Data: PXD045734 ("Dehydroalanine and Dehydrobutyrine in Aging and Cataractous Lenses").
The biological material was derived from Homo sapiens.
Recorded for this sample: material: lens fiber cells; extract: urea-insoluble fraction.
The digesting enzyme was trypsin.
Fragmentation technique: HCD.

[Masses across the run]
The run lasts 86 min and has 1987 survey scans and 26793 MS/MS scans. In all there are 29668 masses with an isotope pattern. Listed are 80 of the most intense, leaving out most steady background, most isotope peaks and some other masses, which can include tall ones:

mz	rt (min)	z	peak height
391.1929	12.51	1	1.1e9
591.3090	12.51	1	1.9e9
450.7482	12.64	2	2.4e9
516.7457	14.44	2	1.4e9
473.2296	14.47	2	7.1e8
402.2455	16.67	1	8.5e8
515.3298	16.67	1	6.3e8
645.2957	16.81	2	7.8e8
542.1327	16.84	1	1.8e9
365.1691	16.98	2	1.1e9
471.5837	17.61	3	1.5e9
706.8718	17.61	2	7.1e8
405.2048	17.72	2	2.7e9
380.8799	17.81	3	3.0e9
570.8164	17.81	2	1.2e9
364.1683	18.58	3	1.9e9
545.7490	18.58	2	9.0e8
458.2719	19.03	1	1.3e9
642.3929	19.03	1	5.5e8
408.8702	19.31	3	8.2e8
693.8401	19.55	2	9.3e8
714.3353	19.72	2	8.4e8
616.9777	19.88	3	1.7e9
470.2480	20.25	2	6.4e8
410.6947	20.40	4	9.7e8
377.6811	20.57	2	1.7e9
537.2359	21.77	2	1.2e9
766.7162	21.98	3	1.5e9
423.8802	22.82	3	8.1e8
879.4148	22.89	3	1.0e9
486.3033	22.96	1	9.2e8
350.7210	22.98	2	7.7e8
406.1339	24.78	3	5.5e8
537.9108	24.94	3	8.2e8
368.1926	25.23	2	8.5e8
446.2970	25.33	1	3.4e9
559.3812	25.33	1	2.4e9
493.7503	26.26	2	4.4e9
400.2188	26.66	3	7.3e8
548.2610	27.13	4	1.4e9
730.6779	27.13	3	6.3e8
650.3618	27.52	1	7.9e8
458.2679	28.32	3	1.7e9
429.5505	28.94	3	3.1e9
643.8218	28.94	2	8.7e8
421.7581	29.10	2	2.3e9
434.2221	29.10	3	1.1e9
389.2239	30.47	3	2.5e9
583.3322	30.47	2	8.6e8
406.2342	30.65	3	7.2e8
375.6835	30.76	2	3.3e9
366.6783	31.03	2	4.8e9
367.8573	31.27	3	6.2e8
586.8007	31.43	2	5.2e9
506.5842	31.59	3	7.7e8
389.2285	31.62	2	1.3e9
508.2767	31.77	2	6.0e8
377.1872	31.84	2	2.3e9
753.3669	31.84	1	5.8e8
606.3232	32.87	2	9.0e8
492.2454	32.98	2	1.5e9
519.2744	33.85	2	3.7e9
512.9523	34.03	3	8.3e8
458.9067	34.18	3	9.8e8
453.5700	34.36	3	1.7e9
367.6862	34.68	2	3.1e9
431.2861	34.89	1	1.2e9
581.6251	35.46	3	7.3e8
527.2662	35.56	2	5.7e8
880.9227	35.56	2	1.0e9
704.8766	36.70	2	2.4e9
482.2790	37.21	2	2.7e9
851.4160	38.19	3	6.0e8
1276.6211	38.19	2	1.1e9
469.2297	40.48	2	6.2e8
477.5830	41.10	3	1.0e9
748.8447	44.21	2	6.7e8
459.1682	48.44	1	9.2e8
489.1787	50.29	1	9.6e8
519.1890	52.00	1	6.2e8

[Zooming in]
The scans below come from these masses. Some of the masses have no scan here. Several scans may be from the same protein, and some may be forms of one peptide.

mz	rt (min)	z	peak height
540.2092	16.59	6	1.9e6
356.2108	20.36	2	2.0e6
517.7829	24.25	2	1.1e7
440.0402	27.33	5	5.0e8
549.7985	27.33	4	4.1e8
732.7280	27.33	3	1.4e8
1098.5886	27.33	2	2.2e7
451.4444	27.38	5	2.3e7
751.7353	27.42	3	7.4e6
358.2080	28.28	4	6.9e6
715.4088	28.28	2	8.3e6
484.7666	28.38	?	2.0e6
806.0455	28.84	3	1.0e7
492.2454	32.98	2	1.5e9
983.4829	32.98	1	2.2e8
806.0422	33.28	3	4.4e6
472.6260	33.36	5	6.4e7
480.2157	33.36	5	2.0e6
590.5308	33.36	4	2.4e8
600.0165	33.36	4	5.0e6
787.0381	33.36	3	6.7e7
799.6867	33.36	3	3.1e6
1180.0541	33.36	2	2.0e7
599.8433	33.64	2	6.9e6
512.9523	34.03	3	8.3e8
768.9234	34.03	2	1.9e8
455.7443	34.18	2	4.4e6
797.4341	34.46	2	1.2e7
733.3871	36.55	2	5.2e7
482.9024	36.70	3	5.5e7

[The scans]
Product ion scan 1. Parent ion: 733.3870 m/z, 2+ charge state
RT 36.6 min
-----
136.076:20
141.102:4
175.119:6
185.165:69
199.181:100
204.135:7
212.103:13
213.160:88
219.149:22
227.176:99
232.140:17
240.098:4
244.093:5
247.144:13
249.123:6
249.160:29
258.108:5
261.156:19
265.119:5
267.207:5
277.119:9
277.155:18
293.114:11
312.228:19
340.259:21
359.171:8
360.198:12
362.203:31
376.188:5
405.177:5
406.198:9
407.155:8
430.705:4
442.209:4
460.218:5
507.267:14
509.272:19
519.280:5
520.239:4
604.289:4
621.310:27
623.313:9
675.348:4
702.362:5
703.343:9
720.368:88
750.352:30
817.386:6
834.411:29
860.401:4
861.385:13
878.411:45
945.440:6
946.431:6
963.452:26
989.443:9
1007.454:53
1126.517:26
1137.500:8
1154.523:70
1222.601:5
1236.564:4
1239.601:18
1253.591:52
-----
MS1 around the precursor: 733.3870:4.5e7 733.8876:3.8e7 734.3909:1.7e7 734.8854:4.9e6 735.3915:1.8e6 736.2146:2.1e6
Annotated peaks: no ion series assigned
Candidate: no reliable match

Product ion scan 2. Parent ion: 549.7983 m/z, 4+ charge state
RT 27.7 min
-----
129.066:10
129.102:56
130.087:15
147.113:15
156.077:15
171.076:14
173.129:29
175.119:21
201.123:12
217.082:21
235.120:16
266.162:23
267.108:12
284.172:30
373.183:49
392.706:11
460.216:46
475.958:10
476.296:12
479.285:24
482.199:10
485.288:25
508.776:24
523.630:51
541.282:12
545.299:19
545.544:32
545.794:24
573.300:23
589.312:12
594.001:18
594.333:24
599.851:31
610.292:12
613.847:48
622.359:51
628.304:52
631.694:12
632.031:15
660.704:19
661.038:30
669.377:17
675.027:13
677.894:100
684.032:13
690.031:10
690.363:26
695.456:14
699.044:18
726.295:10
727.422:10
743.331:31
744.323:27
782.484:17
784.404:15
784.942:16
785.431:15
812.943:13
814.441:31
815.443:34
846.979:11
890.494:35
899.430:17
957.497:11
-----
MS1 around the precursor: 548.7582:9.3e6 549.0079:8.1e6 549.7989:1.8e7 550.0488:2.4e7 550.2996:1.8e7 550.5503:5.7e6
Annotated peaks: 147.113 (y1 +K) | 284.172 (y2 +H) | 628.304 (y5 +SQE) | 743.331 (y6 +D) | 373.183 (b3 +RTD) | 460.216 (b4 +S) | 573.300 (b5 +L) | 508.776 (b9^2+) | 613.847 (b11^2+ +PI) | 677.894 (b12^2+ +K) | 727.422 (b13^2+ +V) | 485.288 (b13^3+) | 784.942 (b14^2+ +D) | 523.630 (b14^3+) | 684.032 (b18^3+) | 129.102 (y1-18) | 130.087 (y1-17) | 266.162 (y2-18) | 610.292 (y5-18) | 669.377 (b12-17^2+) | 545.299 (parent-18^4+) | 545.544 (parent-17^4+) | 173.129 (SL-28 internal) | 201.123 (SL internal) | 217.082 (TD internal) | 267.108 (EH internal) | 482.199 (SQEH internal) | 545.794 (parent-17^4+ M+1)
Candidate: RTDSLSSLRPIKVDSQEHK
Conf.: 99%
Source protein: Beta-crystallin B2 (CRYBB2, P43320)

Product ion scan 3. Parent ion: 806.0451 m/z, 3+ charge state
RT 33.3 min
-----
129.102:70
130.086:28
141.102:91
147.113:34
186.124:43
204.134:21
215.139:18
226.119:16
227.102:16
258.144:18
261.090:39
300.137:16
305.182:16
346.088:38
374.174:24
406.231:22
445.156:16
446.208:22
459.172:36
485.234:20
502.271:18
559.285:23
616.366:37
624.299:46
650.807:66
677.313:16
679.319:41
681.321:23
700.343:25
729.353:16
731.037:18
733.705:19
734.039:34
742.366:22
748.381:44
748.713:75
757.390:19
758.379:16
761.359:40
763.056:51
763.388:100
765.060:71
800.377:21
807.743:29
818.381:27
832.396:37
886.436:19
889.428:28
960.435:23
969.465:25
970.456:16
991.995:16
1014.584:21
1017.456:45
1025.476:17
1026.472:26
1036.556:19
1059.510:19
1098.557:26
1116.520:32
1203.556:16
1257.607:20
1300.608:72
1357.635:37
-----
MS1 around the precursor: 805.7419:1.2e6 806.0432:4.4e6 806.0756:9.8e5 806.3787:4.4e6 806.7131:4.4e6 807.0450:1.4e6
Annotated peaks: 147.113 (y1 +K) | 624.299 (y5) | 761.359 (y6 +H) | 832.396 (y7 +A) | 969.465 (y8 +H) | 485.234 (y8^2+) | 1203.556 (y10 +SF) | 700.343 (y12^2+ +VP) | 186.124 (b1 +[Carbamidomethyl]-K) | 446.208 (b3 +ME) | 559.285 (b4 +I) | 1017.456 (b8) | 1116.520 (b9 +V) | 1300.608 (b11 +PS) | 650.807 (b11^2+) | 129.102 (y1-18) | 130.086 (y1-17) | 258.144 (y2-18) | 300.137 (b2-17) | 800.377 (parent-17^3+) | 346.088 (DDD internal) | 374.174 (MEI internal) | 445.156 (DDDV internal) | 459.172 (IDDD internal) | 677.313 (PSFHAH internal)
Candidate: [Carbamidomethyl]-KMEIIDDDVPSFHAHGYQEK
Conf.: 65%
Alternative assignments: K[Carbamidomethyl]MEIIDDDVPSFHAHGYQEK, 5%; other, 30%
Source protein: Beta-crystallin B2 (CRYBB2, P43320), if the peptide is right

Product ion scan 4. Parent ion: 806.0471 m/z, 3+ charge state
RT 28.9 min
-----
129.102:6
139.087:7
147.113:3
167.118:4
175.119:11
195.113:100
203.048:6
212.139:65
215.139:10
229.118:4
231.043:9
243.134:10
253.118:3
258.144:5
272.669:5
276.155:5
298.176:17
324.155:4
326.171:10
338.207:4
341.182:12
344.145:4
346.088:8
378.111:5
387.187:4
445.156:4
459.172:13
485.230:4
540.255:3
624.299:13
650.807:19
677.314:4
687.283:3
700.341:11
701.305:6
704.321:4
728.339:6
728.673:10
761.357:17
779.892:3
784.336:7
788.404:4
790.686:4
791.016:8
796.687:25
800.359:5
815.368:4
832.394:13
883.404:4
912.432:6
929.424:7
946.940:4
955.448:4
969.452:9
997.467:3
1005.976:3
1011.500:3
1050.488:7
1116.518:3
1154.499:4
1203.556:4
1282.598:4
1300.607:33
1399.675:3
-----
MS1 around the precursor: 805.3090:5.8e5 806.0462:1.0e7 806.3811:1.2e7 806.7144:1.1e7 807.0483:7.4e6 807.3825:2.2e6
Annotated peaks: 147.113 (y1 +K) | 276.155 (y2 +E) | 624.299 (y5 +GYQ) | 761.357 (y6 +H) | 832.394 (y7 +A) | 969.452 (y8 +H) | 485.230 (y8^2+) | 1203.556 (y10 +SF) | 1399.675 (y12 +VP) | 700.341 (y12^2+) | 815.368 (y14^2+ +DD) | 929.424 (y16^2+ +ID) | 1050.488 (y18^2+ +EI) | 1116.518 (b9) | 1300.607 (b11 +PS) | 650.807 (b11^2+) | 129.102 (y1-18) | 258.144 (y2-18) | 387.187 (y3-17) | 1282.598 (b11-18) | 344.145 (IDD internal) | 346.088 (DDD internal) | 445.156 (DDDV internal) | 459.172 (IDDD internal) | 540.255 (PSFHA internal) | 677.314 (PSFHAH internal)
Candidate: [Carbamidomethyl]-KMEIIDDDVPSFHAHGYQEK
Conf.: 40%
Alternative assignments: KM[Carbamidomethyl]EIIDDDVPSFHAHGYQEK, 25%; other, 35%
Source protein: Beta-crystallin B2 (CRYBB2, P43320), if the peptide is right

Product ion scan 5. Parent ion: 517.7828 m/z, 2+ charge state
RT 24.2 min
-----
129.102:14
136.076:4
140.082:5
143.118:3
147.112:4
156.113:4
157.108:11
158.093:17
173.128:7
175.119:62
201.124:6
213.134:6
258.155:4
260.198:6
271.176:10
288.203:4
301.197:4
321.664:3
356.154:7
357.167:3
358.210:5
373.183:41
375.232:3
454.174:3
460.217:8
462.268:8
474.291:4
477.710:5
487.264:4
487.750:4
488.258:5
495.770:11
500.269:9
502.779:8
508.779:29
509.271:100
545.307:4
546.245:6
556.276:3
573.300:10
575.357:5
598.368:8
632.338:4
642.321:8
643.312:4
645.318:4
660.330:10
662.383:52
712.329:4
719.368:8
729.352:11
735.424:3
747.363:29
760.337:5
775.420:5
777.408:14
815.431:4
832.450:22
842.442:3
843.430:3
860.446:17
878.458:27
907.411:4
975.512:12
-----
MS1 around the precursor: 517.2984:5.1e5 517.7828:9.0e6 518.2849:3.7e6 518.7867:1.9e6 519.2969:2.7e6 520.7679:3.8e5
Relative to scan 2, the neutral mass is about 1161.61 Da lighter. The peaks in common include that scan's b3, b4 and b5.
Annotated peaks: 175.119 (y1 +R) | 288.203 (y2 +L) | 375.232 (y3 +S) | 462.268 (y4 +S) | 575.357 (y5 +L) | 662.383 (y6 +S) | 777.408 (y7 +D) | 878.458 (y8 +T) | 258.155 (b2 +RT) | 373.183 (b3 +D) | 460.217 (b4 +S) | 573.300 (b5 +L) | 660.330 (b6 +S) | 747.363 (b7 +S) | 860.446 (b8 +L) | 157.108 (y1-18) | 158.093 (y1-17) | 271.176 (y2-17) | 358.210 (y3-17) | 356.154 (b3-17) | 556.276 (b5-17) | 642.321 (b6-18) | 321.664 (b6-18^2+) | 729.352 (b7-18) | 842.442 (b8-18) | 545.307 (a5) | 632.338 (a6) | 719.368 (a7) | 832.450 (a8) | 508.779 (parent-18^2+) | 509.271 (parent-17^2+) | 173.128 (SL-28 internal) | 201.124 (SL internal)
Candidate: RTDSLSSLR
Conf.: 99%
Source protein: Beta-crystallin B2 (CRYBB2, P43320)

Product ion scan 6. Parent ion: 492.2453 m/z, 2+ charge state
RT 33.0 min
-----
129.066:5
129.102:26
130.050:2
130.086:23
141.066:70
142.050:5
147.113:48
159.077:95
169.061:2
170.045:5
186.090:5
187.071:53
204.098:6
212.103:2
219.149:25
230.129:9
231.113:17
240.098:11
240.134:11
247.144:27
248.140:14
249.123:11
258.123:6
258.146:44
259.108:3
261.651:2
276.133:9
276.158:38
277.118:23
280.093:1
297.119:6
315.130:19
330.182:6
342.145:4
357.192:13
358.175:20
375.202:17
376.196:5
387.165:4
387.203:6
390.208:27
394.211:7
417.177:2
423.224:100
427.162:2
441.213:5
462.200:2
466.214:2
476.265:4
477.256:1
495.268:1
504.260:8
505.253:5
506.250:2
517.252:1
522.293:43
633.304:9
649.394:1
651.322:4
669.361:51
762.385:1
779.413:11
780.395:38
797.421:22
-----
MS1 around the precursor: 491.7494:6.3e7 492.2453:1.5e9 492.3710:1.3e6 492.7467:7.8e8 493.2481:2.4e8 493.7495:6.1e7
Annotated peaks: 147.113 (y1 +K) | 276.158 (y2 +E) | 423.224 (y3 +F) | 522.293 (y4 +V) | 261.651 (y4^2+) | 669.361 (y5 +F) | 797.421 (y6 +Q) | 187.071 (b2 +GE) | 315.130 (b3 +Q) | 462.200 (b4 +F) | 129.102 (y1-18) | 130.086 (y1-17) | 258.146 (y2-18) | 779.413 (y6-18) | 780.395 (y6-17) | 390.208 (y6-18^2+) | 169.061 (b2-18) | 297.119 (b3-18) | 159.077 (a2) | 219.149 (FV-28 internal) | 247.144 (FV internal) | 248.140 (QF-28 internal) | 249.123 (FE-28 internal) | 259.108 (FE-18 internal) | 276.133 (QF internal) | 277.118 (FE internal) | 375.202 (QFV internal) | 394.211 (FVF internal)
Candidate: GEQFVFEK
Conf.: 99%
Source protein: Beta-crystallin B2 (CRYBB2, P43320)

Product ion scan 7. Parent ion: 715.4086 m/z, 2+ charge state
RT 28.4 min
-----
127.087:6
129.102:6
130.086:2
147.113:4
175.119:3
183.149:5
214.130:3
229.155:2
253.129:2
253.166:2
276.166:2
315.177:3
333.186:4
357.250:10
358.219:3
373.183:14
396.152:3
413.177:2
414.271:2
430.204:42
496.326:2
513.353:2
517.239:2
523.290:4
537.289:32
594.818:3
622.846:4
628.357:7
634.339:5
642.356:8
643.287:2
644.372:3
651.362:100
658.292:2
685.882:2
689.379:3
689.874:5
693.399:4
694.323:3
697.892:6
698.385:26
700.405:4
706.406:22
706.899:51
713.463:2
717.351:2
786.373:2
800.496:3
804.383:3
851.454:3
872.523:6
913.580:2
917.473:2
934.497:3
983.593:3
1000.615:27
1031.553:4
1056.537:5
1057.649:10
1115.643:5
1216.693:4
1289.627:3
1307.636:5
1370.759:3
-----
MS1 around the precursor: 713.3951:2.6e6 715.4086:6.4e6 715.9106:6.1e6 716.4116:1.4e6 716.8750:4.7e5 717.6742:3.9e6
Annotated peaks: 147.113 (y1 +K) | 357.250 (y3 +PI) | 513.353 (y4 +R) | 713.463 (y6 +SL) | 800.496 (y7 +S) | 913.580 (y8 +L) | 1000.615 (y9 +S) | 1115.643 (y10 +D) | 1216.693 (y11 +T) | 214.130 (b1 +[Carbamidomethyl]-R) | 315.177 (b2 +T) | 430.204 (b3 +D) | 517.239 (b4 +S) | 717.351 (b6 +LS) | 804.383 (b7 +S) | 917.473 (b8 +L) | 537.289 (b9^2+ +R) | 642.356 (b11^2+ +PI) | 129.102 (y1-18) | 130.086 (y1-17) | 496.326 (y4-17) | 983.593 (y9-17) | 413.177 (b3-17) | 786.373 (b7-18) | 1056.537 (b9-17) | 706.406 (parent-18^2+) | 706.899 (parent-17^2+)
Candidate: [Carbamidomethyl]-RTDSLSSLRPIK
Conf.: 85%
Alternative assignments: other, 15%
Source protein: Beta-crystallin B2 (CRYBB2, P43320)

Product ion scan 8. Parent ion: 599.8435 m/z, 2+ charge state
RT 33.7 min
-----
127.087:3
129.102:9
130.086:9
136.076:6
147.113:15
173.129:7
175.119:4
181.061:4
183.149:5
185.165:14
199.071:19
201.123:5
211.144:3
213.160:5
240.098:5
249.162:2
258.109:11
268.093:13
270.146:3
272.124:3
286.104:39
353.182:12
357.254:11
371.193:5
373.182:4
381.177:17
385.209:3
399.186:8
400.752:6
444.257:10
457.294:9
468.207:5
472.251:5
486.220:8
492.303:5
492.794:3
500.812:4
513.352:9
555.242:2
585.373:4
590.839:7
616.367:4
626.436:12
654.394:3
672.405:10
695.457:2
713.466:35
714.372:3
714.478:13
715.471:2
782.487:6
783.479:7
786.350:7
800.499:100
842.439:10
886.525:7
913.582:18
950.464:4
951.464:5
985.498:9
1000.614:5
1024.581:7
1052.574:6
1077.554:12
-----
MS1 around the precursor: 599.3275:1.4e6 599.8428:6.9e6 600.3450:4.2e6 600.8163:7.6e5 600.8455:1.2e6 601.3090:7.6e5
Annotated peaks: 147.113 (y1 +K) | 357.254 (y3 +PI) | 513.352 (y4 +R) | 626.436 (y5 +L) | 713.466 (y6 +S) | 800.499 (y7 +S) | 400.752 (y7^2+) | 913.582 (y8 +L) | 457.294 (y8^2+) | 1000.614 (y9 +S) | 500.812 (y9^2+) | 199.071 (b2 +TD[Dehydrated]) | 286.104 (b3 +S) | 399.186 (b4 +L) | 486.220 (b5 +S) | 842.439 (b8 +SLR) | 1052.574 (b10 +PI) | 129.102 (y1-18) | 130.086 (y1-17) | 695.457 (y6-18) | 782.487 (y7-18) | 783.479 (y7-17) | 492.303 (y9-17^2+) | 181.061 (b2-18) | 268.093 (b3-18) | 381.177 (b4-18) | 468.207 (b5-18) | 555.242 (b6-18) | 258.109 (a3) | 371.193 (a4) | 1024.581 (a10) | 590.839 (parent-18^2+) | 173.129 (SL-28 internal) | 183.149 (PI-28 internal) | 201.123 (SL internal) | 211.144 (PI internal) | 444.257 (SSLR internal)
Candidate: TD[Dehydrated]SLSSLRPIK
Conf.: 45%
Alternative assignments: T[Dehydrated]DSLSSLRPIK, 40%
Source protein: Beta-crystallin B2 (CRYBB2, P43320)

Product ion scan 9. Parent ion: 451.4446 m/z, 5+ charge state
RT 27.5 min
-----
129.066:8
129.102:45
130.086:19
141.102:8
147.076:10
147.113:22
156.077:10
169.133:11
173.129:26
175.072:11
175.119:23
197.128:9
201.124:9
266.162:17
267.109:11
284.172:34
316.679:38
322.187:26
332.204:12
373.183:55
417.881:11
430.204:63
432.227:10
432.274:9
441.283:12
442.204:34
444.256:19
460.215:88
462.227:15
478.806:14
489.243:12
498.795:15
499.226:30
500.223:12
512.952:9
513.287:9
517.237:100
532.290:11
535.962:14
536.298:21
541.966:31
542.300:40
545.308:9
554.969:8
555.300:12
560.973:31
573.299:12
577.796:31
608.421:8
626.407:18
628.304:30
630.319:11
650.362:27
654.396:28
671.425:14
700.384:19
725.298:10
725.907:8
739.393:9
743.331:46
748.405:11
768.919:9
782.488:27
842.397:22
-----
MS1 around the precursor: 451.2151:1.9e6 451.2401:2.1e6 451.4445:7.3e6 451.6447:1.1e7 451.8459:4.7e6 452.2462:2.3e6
Relative to scan 2, this peptide measures about 57.02 Da heavier. Shared peaks include scan 2's y1, y2, y5 and y6. Moved by the same mass: scan 2's b3 to 430.204, b4 to 517.237, b5 to 630.319.
Annotated peaks: 147.113 (y1 +K) | 284.172 (y2 +H) | 628.304 (y5 +SQE) | 743.331 (y6 +D) | 842.397 (y7 +V) | 512.952 (y13^3+) | 541.966 (y14^3+ +S) | 430.204 (b3 +[Carbamidomethyl]-RTD) | 517.237 (b4 +S) | 630.319 (b5 +L) | 129.102 (y1-18) | 130.086 (y1-17) | 266.162 (y2-18) | 499.226 (b4-18) | 489.243 (a4) | 444.256 (SSLR internal) | 513.287 (y13^3+ M+1) | 542.300 (y14^3+ M+1)
Candidate: [Carbamidomethyl]-RTDSLSSLRPIKVDSQEHK
Conf.: 55%
Alternative assignments: RTD[Carbamidomethyl]SLSSLRPIKVDSQEHK, 5%; RTDSLSSLRPIK[Carbamidomethyl]VDSQEHK, 5%; other, 35%
Source protein: Beta-crystallin B2 (CRYBB2, P43320), if the peptide is right

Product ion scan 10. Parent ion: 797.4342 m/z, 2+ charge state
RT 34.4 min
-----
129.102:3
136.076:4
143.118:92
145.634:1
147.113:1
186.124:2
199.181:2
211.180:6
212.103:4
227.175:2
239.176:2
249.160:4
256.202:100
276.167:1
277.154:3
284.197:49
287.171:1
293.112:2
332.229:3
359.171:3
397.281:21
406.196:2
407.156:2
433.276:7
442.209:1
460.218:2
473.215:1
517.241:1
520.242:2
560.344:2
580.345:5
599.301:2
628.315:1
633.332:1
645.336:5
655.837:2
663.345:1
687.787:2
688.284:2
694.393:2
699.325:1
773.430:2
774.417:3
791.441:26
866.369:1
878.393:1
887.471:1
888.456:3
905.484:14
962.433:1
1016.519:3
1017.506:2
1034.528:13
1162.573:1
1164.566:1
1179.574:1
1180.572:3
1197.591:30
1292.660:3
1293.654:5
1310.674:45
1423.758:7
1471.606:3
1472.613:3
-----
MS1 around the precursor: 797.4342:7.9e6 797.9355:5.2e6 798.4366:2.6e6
Annotated peaks: 147.113 (y1 +K) | 332.229 (y3 +GK) | 433.276 (y4 +T) | 580.345 (y5 +F) | 694.393 (y6 +N) | 791.441 (y7 +P) | 905.484 (y8 +N) | 1034.528 (y9 +E) | 1197.591 (y10 +Y) | 599.301 (y10^2+) | 1310.674 (y11 +L) | 655.837 (y11^2+) | 1423.758 (y12 +I) | 284.197 (b2 +[Carbamidomethyl]-II) | 397.281 (b3 +L) | 560.344 (b4 +Y) | 129.102 (y1-18) | 773.430 (y7-18) | 774.417 (y7-17) | 887.471 (y8-18) | 888.456 (y8-17) | 1016.519 (y9-18) | 1017.506 (y9-17) | 1179.574 (y10-18) | 1180.572 (y10-17) | 1292.660 (y11-18) | 1293.654 (y11-17) | 143.118 (a1) | 256.202 (a2) | 186.124 (GK internal) | 199.181 (IL-28 internal) | 212.103 (NP internal) | 227.175 (IL internal) | 249.160 (LY-28 internal) | 277.154 (LY internal) | 287.171 (TGK internal) | 293.112 (YE internal) | 359.171 (PNF internal) | 406.196 (LYE internal) | 407.156 (YEN internal) | 460.218 (PNFT internal) | 473.215 (NPNF internal) | 517.241 (PNFTG internal) | 520.242 (LYEN internal) | 645.336 (PNFTGK internal) | 136.076 (imm Y)
Candidate: [Carbamidomethyl]-IILYENPNFTGKK
Conf.: 80%
Alternative assignments: other, 20%
Source protein: Beta-crystallin B2 (CRYBB2, P43320), if the peptide is right

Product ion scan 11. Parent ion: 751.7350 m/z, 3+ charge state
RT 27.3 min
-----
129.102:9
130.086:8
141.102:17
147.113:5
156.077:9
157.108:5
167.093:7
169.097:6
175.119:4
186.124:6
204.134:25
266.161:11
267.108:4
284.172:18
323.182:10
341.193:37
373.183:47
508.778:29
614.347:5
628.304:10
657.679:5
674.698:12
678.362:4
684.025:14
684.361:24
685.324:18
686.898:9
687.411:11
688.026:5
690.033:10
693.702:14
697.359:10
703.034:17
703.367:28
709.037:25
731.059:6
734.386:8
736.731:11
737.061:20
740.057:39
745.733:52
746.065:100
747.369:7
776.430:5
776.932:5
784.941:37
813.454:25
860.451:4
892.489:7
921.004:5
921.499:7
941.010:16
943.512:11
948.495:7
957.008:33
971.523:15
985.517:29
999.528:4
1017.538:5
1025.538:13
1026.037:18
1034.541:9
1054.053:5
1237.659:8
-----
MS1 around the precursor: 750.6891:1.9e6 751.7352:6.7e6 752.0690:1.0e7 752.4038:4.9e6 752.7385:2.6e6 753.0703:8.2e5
Annotated peaks: 147.113 (y1 +K) | 341.193 (y2 +H[Carbamidomethyl]) | 685.324 (y5 +SQE) | 1237.659 (y10) | 941.010 (y16^2+) | 373.183 (b3 +RTD) | 747.369 (b7) | 860.451 (b8 +L) | 508.778 (b9^2+ +R) | 784.941 (b14^2+) | 892.489 (b16^2+ +SQ) | 957.008 (b17^2+ +E) | 1054.053 (b18^2+ +H[Carbamidomethyl]) | 129.102 (y1-18) | 130.086 (y1-17) | 323.182 (y2-18) | 999.528 (b9-17) | 776.430 (b14-17^2+) | 948.495 (b17-17^2+) | 745.733 (parent-18^3+) | 746.065 (parent-17^3+) | 776.932 (b14-17^2+ M+1)
Candidate: RTDSLSSLRPIKVDSQEH[Carbamidomethyl]K
Conf.: 30%
Alternative assignments: RTDSLSSLRPIKVDSQE[Carbamidomethyl]HK, 5%; other, 65%
Source protein: Beta-crystallin B2 (CRYBB2, P43320), if the peptide is right

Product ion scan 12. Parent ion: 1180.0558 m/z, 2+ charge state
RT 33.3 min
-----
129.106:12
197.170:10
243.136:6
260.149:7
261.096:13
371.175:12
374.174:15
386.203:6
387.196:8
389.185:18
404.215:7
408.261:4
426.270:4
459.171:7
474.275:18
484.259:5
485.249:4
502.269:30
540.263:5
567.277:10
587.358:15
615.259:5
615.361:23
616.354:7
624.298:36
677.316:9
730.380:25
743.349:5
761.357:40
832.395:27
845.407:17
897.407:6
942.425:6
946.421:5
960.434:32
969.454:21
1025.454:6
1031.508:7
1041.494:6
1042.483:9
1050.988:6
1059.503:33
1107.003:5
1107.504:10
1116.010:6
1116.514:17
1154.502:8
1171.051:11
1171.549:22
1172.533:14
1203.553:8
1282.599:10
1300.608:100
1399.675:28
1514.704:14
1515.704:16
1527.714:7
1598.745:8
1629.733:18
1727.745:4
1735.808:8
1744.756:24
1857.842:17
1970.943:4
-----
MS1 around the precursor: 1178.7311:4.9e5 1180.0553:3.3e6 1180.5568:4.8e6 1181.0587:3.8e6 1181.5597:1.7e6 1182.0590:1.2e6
Annotated peaks: 404.215 (y3 +QEK) | 567.277 (y4 +Y) | 624.298 (y5 +G) | 761.357 (y6 +H) | 832.395 (y7 +A) | 969.454 (y8 +H) | 1116.514 (y9 +F) | 1203.553 (y10 +S) | 1300.608 (y11 +P) | 1399.675 (y12 +V) | 1514.704 (y13 +D) | 1629.733 (y14 +D) | 1744.756 (y15 +D) | 1857.842 (y16 +I) | 1116.010 (y19^2+ +MEI) | 389.185 (b3 +KME) | 502.269 (b4 +I) | 730.380 (b6 +ID) | 845.407 (b7 +D) | 960.434 (b8 +D) | 1059.503 (b9 +V) | 1527.714 (b13) | 1598.745 (b14 +A) | 1735.808 (b15 +H) | 1042.483 (b18^2+ +GYQ) | 1107.003 (b19^2+ +E) | 386.203 (y3-18) | 743.349 (y6-18) | 1282.599 (y11-18) | 1727.745 (y15-17) | 1107.504 (y19-17^2+) | 371.175 (b3-18) | 484.259 (b4-18) | 942.425 (b8-18) | 1041.494 (b9-18) | 474.275 (a4) | 1031.508 (a9) | 1171.051 (parent-18^2+) | 1171.549 (parent-17^2+) | 243.136 (EI internal) | 374.174 (MEI internal) | 459.171 (IDDD internal) | 677.316 (PSFHAH internal) | 1515.704 (y13 M+1)
Candidate: KMEIIDDDVPSFHAHGYQEK
Conf.: 99%
Source protein: Beta-crystallin B2 (CRYBB2, P43320)

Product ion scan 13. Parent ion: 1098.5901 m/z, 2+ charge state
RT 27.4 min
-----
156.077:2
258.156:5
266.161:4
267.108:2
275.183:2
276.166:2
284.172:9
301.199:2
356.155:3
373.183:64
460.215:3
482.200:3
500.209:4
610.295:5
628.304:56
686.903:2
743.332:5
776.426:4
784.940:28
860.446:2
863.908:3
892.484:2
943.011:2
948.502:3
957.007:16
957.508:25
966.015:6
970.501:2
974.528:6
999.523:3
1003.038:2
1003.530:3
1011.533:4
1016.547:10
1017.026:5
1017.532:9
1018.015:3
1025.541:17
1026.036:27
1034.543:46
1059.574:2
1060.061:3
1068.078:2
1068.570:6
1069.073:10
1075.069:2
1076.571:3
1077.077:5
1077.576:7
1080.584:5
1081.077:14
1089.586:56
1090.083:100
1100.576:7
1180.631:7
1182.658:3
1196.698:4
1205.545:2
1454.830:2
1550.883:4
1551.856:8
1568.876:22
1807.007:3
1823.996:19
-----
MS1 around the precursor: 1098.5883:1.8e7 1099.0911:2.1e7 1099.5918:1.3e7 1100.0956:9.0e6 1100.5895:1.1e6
The same neutral mass as scan 2, at another charge and at about the same time. The peaks in common include that scan's b3, b4, b14^2+, y2, y5 and y6.
Annotated peaks: 284.172 (y2 +HK) | 628.304 (y5 +SQE) | 743.332 (y6 +D) | 970.501 (y8 +KV) | 1180.631 (y10 +PI) | 1823.996 (y16) | 258.156 (b2 +RT) | 373.183 (b3 +D) | 460.215 (b4 +S) | 860.446 (b8) | 1016.547 (b9 +R) | 1568.876 (b14) | 784.940 (b14^2+) | 892.484 (b16^2+ +SQ) | 957.007 (b17^2+ +E) | 1025.541 (b18^2+ +H) | 266.161 (y2-18) | 610.295 (y5-18) | 1011.533 (y18-18^2+) | 356.155 (b3-17) | 999.523 (b9-17) | 1551.856 (b14-17) | 776.426 (b14-17^2+) | 948.502 (b17-17^2+) | 1017.026 (b18-17^2+) | 1089.586 (parent-18^2+) | 1090.083 (parent-17^2+) | 267.108 (EH internal) | 482.200 (SQEH internal) | 957.508 (b17^2+ M+1) | 1017.532 (b18-17^2+ M+1) | 1026.036 (b18^2+ M+1)
Candidate: RTDSLSSLRPIKVDSQEHK
Conf.: 99%
Source protein: Beta-crystallin B2 (CRYBB2, P43320)

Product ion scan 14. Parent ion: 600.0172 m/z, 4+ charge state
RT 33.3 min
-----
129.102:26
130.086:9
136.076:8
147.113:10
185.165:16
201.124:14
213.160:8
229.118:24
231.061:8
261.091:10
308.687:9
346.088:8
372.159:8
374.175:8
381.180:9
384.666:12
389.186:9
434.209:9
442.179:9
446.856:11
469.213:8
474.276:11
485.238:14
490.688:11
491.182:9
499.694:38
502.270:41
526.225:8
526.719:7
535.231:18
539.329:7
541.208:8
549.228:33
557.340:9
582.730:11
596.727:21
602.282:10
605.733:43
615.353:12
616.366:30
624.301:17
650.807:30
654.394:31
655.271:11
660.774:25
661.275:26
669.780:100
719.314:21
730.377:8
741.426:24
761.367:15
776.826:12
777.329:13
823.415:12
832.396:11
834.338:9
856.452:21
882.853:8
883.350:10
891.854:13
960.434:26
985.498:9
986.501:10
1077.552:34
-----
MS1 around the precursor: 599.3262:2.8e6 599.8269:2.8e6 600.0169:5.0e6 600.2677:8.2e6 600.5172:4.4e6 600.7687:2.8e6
Against scan 12, this peptide measures about 37.94 Da heavier. Recurring here: scan 12's b3, b4, b6, y5 and y7.
Annotated peaks: 147.113 (y1 +K) | 624.301 (y5) | 381.180 (y6^2+ +H) | 832.396 (y7 +A) | 602.282 (y10^2+ +SFH) | 650.807 (y11^2+ +P) | 434.209 (y11^3+) | 776.826 (y13^2+ +D[Cation:Ca]V) | 834.338 (y14^2+ +D) | 891.854 (y15^2+ +D) | 535.231 (y18^4+ +EII) | 389.186 (b3 +KME) | 502.270 (b4 +I) | 615.353 (b5 +I) | 730.377 (b6 +D) | 499.694 (b8^2+ +DD[Cation:Ca]) | 549.228 (b9^2+ +V) | 129.102 (y1-18) | 130.086 (y1-17) | 882.853 (y15-18^2+) | 883.350 (y15-17^2+) | 372.159 (b3-17) | 490.688 (b8-18^2+) | 491.182 (b8-17^2+) | 474.276 (a4) | 374.175 (MEI internal) | 136.076 (imm Y) | 777.329 (y13^2+ M+1)
Candidate: KMEIIDDDVPSFHAHGYQEK with a calcium ion in place of two protons (+37.947 Da); the site is not settled
Conf.: 90%
Source protein: Beta-crystallin B2 (CRYBB2, P43320)

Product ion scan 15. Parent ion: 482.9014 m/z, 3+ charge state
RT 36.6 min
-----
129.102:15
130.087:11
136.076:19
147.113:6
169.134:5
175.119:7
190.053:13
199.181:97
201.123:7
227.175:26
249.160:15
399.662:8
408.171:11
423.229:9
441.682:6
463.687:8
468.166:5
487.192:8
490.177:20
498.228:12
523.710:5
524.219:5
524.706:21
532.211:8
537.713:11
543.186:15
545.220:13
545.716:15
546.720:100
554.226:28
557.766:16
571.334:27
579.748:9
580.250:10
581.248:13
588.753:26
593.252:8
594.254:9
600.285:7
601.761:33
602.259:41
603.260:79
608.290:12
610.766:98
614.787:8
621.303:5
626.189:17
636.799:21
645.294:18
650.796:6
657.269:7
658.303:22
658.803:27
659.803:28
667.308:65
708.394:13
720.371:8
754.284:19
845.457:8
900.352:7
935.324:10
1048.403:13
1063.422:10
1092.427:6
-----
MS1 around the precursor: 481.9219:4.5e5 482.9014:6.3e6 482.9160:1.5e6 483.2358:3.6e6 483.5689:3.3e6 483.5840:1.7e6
Annotated peaks: no ion series assigned
Candidate: unassigned

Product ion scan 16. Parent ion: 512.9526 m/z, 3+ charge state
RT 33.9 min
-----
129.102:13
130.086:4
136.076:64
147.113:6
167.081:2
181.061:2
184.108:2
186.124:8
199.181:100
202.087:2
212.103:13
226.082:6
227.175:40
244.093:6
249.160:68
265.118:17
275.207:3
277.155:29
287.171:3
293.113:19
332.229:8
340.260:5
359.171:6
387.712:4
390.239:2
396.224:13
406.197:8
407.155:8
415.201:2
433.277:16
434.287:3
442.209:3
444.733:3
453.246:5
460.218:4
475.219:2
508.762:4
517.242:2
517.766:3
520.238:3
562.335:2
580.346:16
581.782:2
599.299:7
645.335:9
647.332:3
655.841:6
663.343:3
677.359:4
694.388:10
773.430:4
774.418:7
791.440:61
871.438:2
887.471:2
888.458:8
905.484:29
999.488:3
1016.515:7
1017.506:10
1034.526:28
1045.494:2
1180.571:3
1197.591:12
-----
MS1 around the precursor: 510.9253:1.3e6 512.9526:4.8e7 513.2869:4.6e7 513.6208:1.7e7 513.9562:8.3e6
Annotated peaks: 147.113 (y1 +K) | 275.207 (y2 +K) | 332.229 (y3 +G) | 433.277 (y4 +T) | 580.346 (y5 +F) | 694.388 (y6 +N) | 791.440 (y7 +P) | 396.224 (y7^2+) | 905.484 (y8 +N) | 453.246 (y8^2+) | 1034.526 (y9 +E) | 517.766 (y9^2+) | 1197.591 (y10 +Y) | 599.299 (y10^2+) | 655.841 (y11^2+ +L) | 227.175 (b2 +II) | 340.260 (b3 +L) | 129.102 (y1-18) | 130.086 (y1-17) | 562.335 (y5-18) | 677.359 (y6-17) | 773.430 (y7-18) | 774.418 (y7-17) | 387.712 (y7-17^2+) | 887.471 (y8-18) | 888.458 (y8-17) | 444.733 (y8-17^2+) | 1016.515 (y9-18) | 1017.506 (y9-17) | 508.762 (y9-18^2+) | 1180.571 (y10-17) | 647.332 (y11-17^2+) | 199.181 (a2) | 184.108 (NP-28 internal) | 186.124 (GK internal) | 212.103 (NP internal) | 226.082 (EN-18 internal) | 244.093 (EN internal) | 249.160 (LY-28 internal) | 265.118 (YE-28 internal) | 277.155 (LY internal) | 287.171 (TGK internal) | 293.113 (YE internal) | 359.171 (PNF internal) | 390.239 (ILY internal) | 406.197 (LYE internal) | 407.155 (YEN internal) | 460.218 (PNFT internal) | 517.242 (PNFTG internal) | 520.238 (LYEN internal) | 645.335 (PNFTGK internal) | 136.076 (imm Y)
Candidate: IILYENPNFTGKK
Conf.: 99%
Source protein: Beta-crystallin B2 (CRYBB2, P43320)

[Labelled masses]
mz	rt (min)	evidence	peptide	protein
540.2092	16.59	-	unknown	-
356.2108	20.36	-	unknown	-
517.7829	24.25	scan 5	RTDSLSSLR	CRYBB2
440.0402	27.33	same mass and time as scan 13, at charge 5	RTDSLSSLRPIKVDSQEHK	CRYBB2
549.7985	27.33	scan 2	RTDSLSSLRPIKVDSQEHK	CRYBB2
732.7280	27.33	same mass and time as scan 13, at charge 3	RTDSLSSLRPIKVDSQEHK	CRYBB2
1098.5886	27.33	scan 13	RTDSLSSLRPIKVDSQEHK	CRYBB2
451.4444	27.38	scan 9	[Carbamidomethyl]-RTDSLSSLRPIKVDSQEHK (uncertain)	CRYBB2, if the peptide is right
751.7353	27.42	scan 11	RTDSLSSLRPIKVDSQEH[Carbamidomethyl]K (only a guess)	CRYBB2, if the peptide is right
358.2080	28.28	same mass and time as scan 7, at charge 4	[Carbamidomethyl]-RTDSLSSLRPIK	CRYBB2
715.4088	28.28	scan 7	[Carbamidomethyl]-RTDSLSSLRPIK	CRYBB2
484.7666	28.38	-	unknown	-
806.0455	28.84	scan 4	[Carbamidomethyl]-KMEIIDDDVPSFHAHGYQEK (only a guess)	CRYBB2, if the peptide is right
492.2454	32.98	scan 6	GEQFVFEK	CRYBB2
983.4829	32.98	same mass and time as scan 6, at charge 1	GEQFVFEK	CRYBB2
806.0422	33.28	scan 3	[Carbamidomethyl]-KMEIIDDDVPSFHAHGYQEK (uncertain)	CRYBB2, if the peptide is right
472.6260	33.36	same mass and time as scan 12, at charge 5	KMEIIDDDVPSFHAHGYQEK	CRYBB2
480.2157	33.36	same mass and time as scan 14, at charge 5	KMEIIDDDVPSFHAHGYQEK with a calcium ion in place of two protons (+37.947 Da); the site is not settled	CRYBB2
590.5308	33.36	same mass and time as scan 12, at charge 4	KMEIIDDDVPSFHAHGYQEK	CRYBB2
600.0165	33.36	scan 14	KMEIIDDDVPSFHAHGYQEK + a calcium ion in place of two protons (+37.947 Da) (site open)	CRYBB2
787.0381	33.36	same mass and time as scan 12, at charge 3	KMEIIDDDVPSFHAHGYQEK	CRYBB2
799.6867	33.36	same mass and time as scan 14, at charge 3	KMEIIDDDVPSFHAHGYQEK, carrying a calcium ion in place of two protons (+37.947 Da) at an undetermined site	CRYBB2
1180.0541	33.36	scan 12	KMEIIDDDVPSFHAHGYQEK	CRYBB2
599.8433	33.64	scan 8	TD[Dehydrated]SLSSLRPIK (site uncertain)	CRYBB2
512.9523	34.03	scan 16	IILYENPNFTGKK	CRYBB2
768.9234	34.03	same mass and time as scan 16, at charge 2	IILYENPNFTGKK	CRYBB2
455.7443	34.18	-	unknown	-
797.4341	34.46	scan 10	[Carbamidomethyl]-IILYENPNFTGKK (uncertain)	CRYBB2, if the peptide is right
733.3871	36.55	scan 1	unknown	-
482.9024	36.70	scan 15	unknown	-

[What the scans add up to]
- Scans 2, 5, 6, 7, 8, 12, 13, 14 and 16: 7 peptides of Beta-crystallin B2 (CRYBB2, P43320). These scans cover residues 69-76 and 90-140 of its 205 residues. Scans 3, 4, 9, 10 and 11 may belong here too.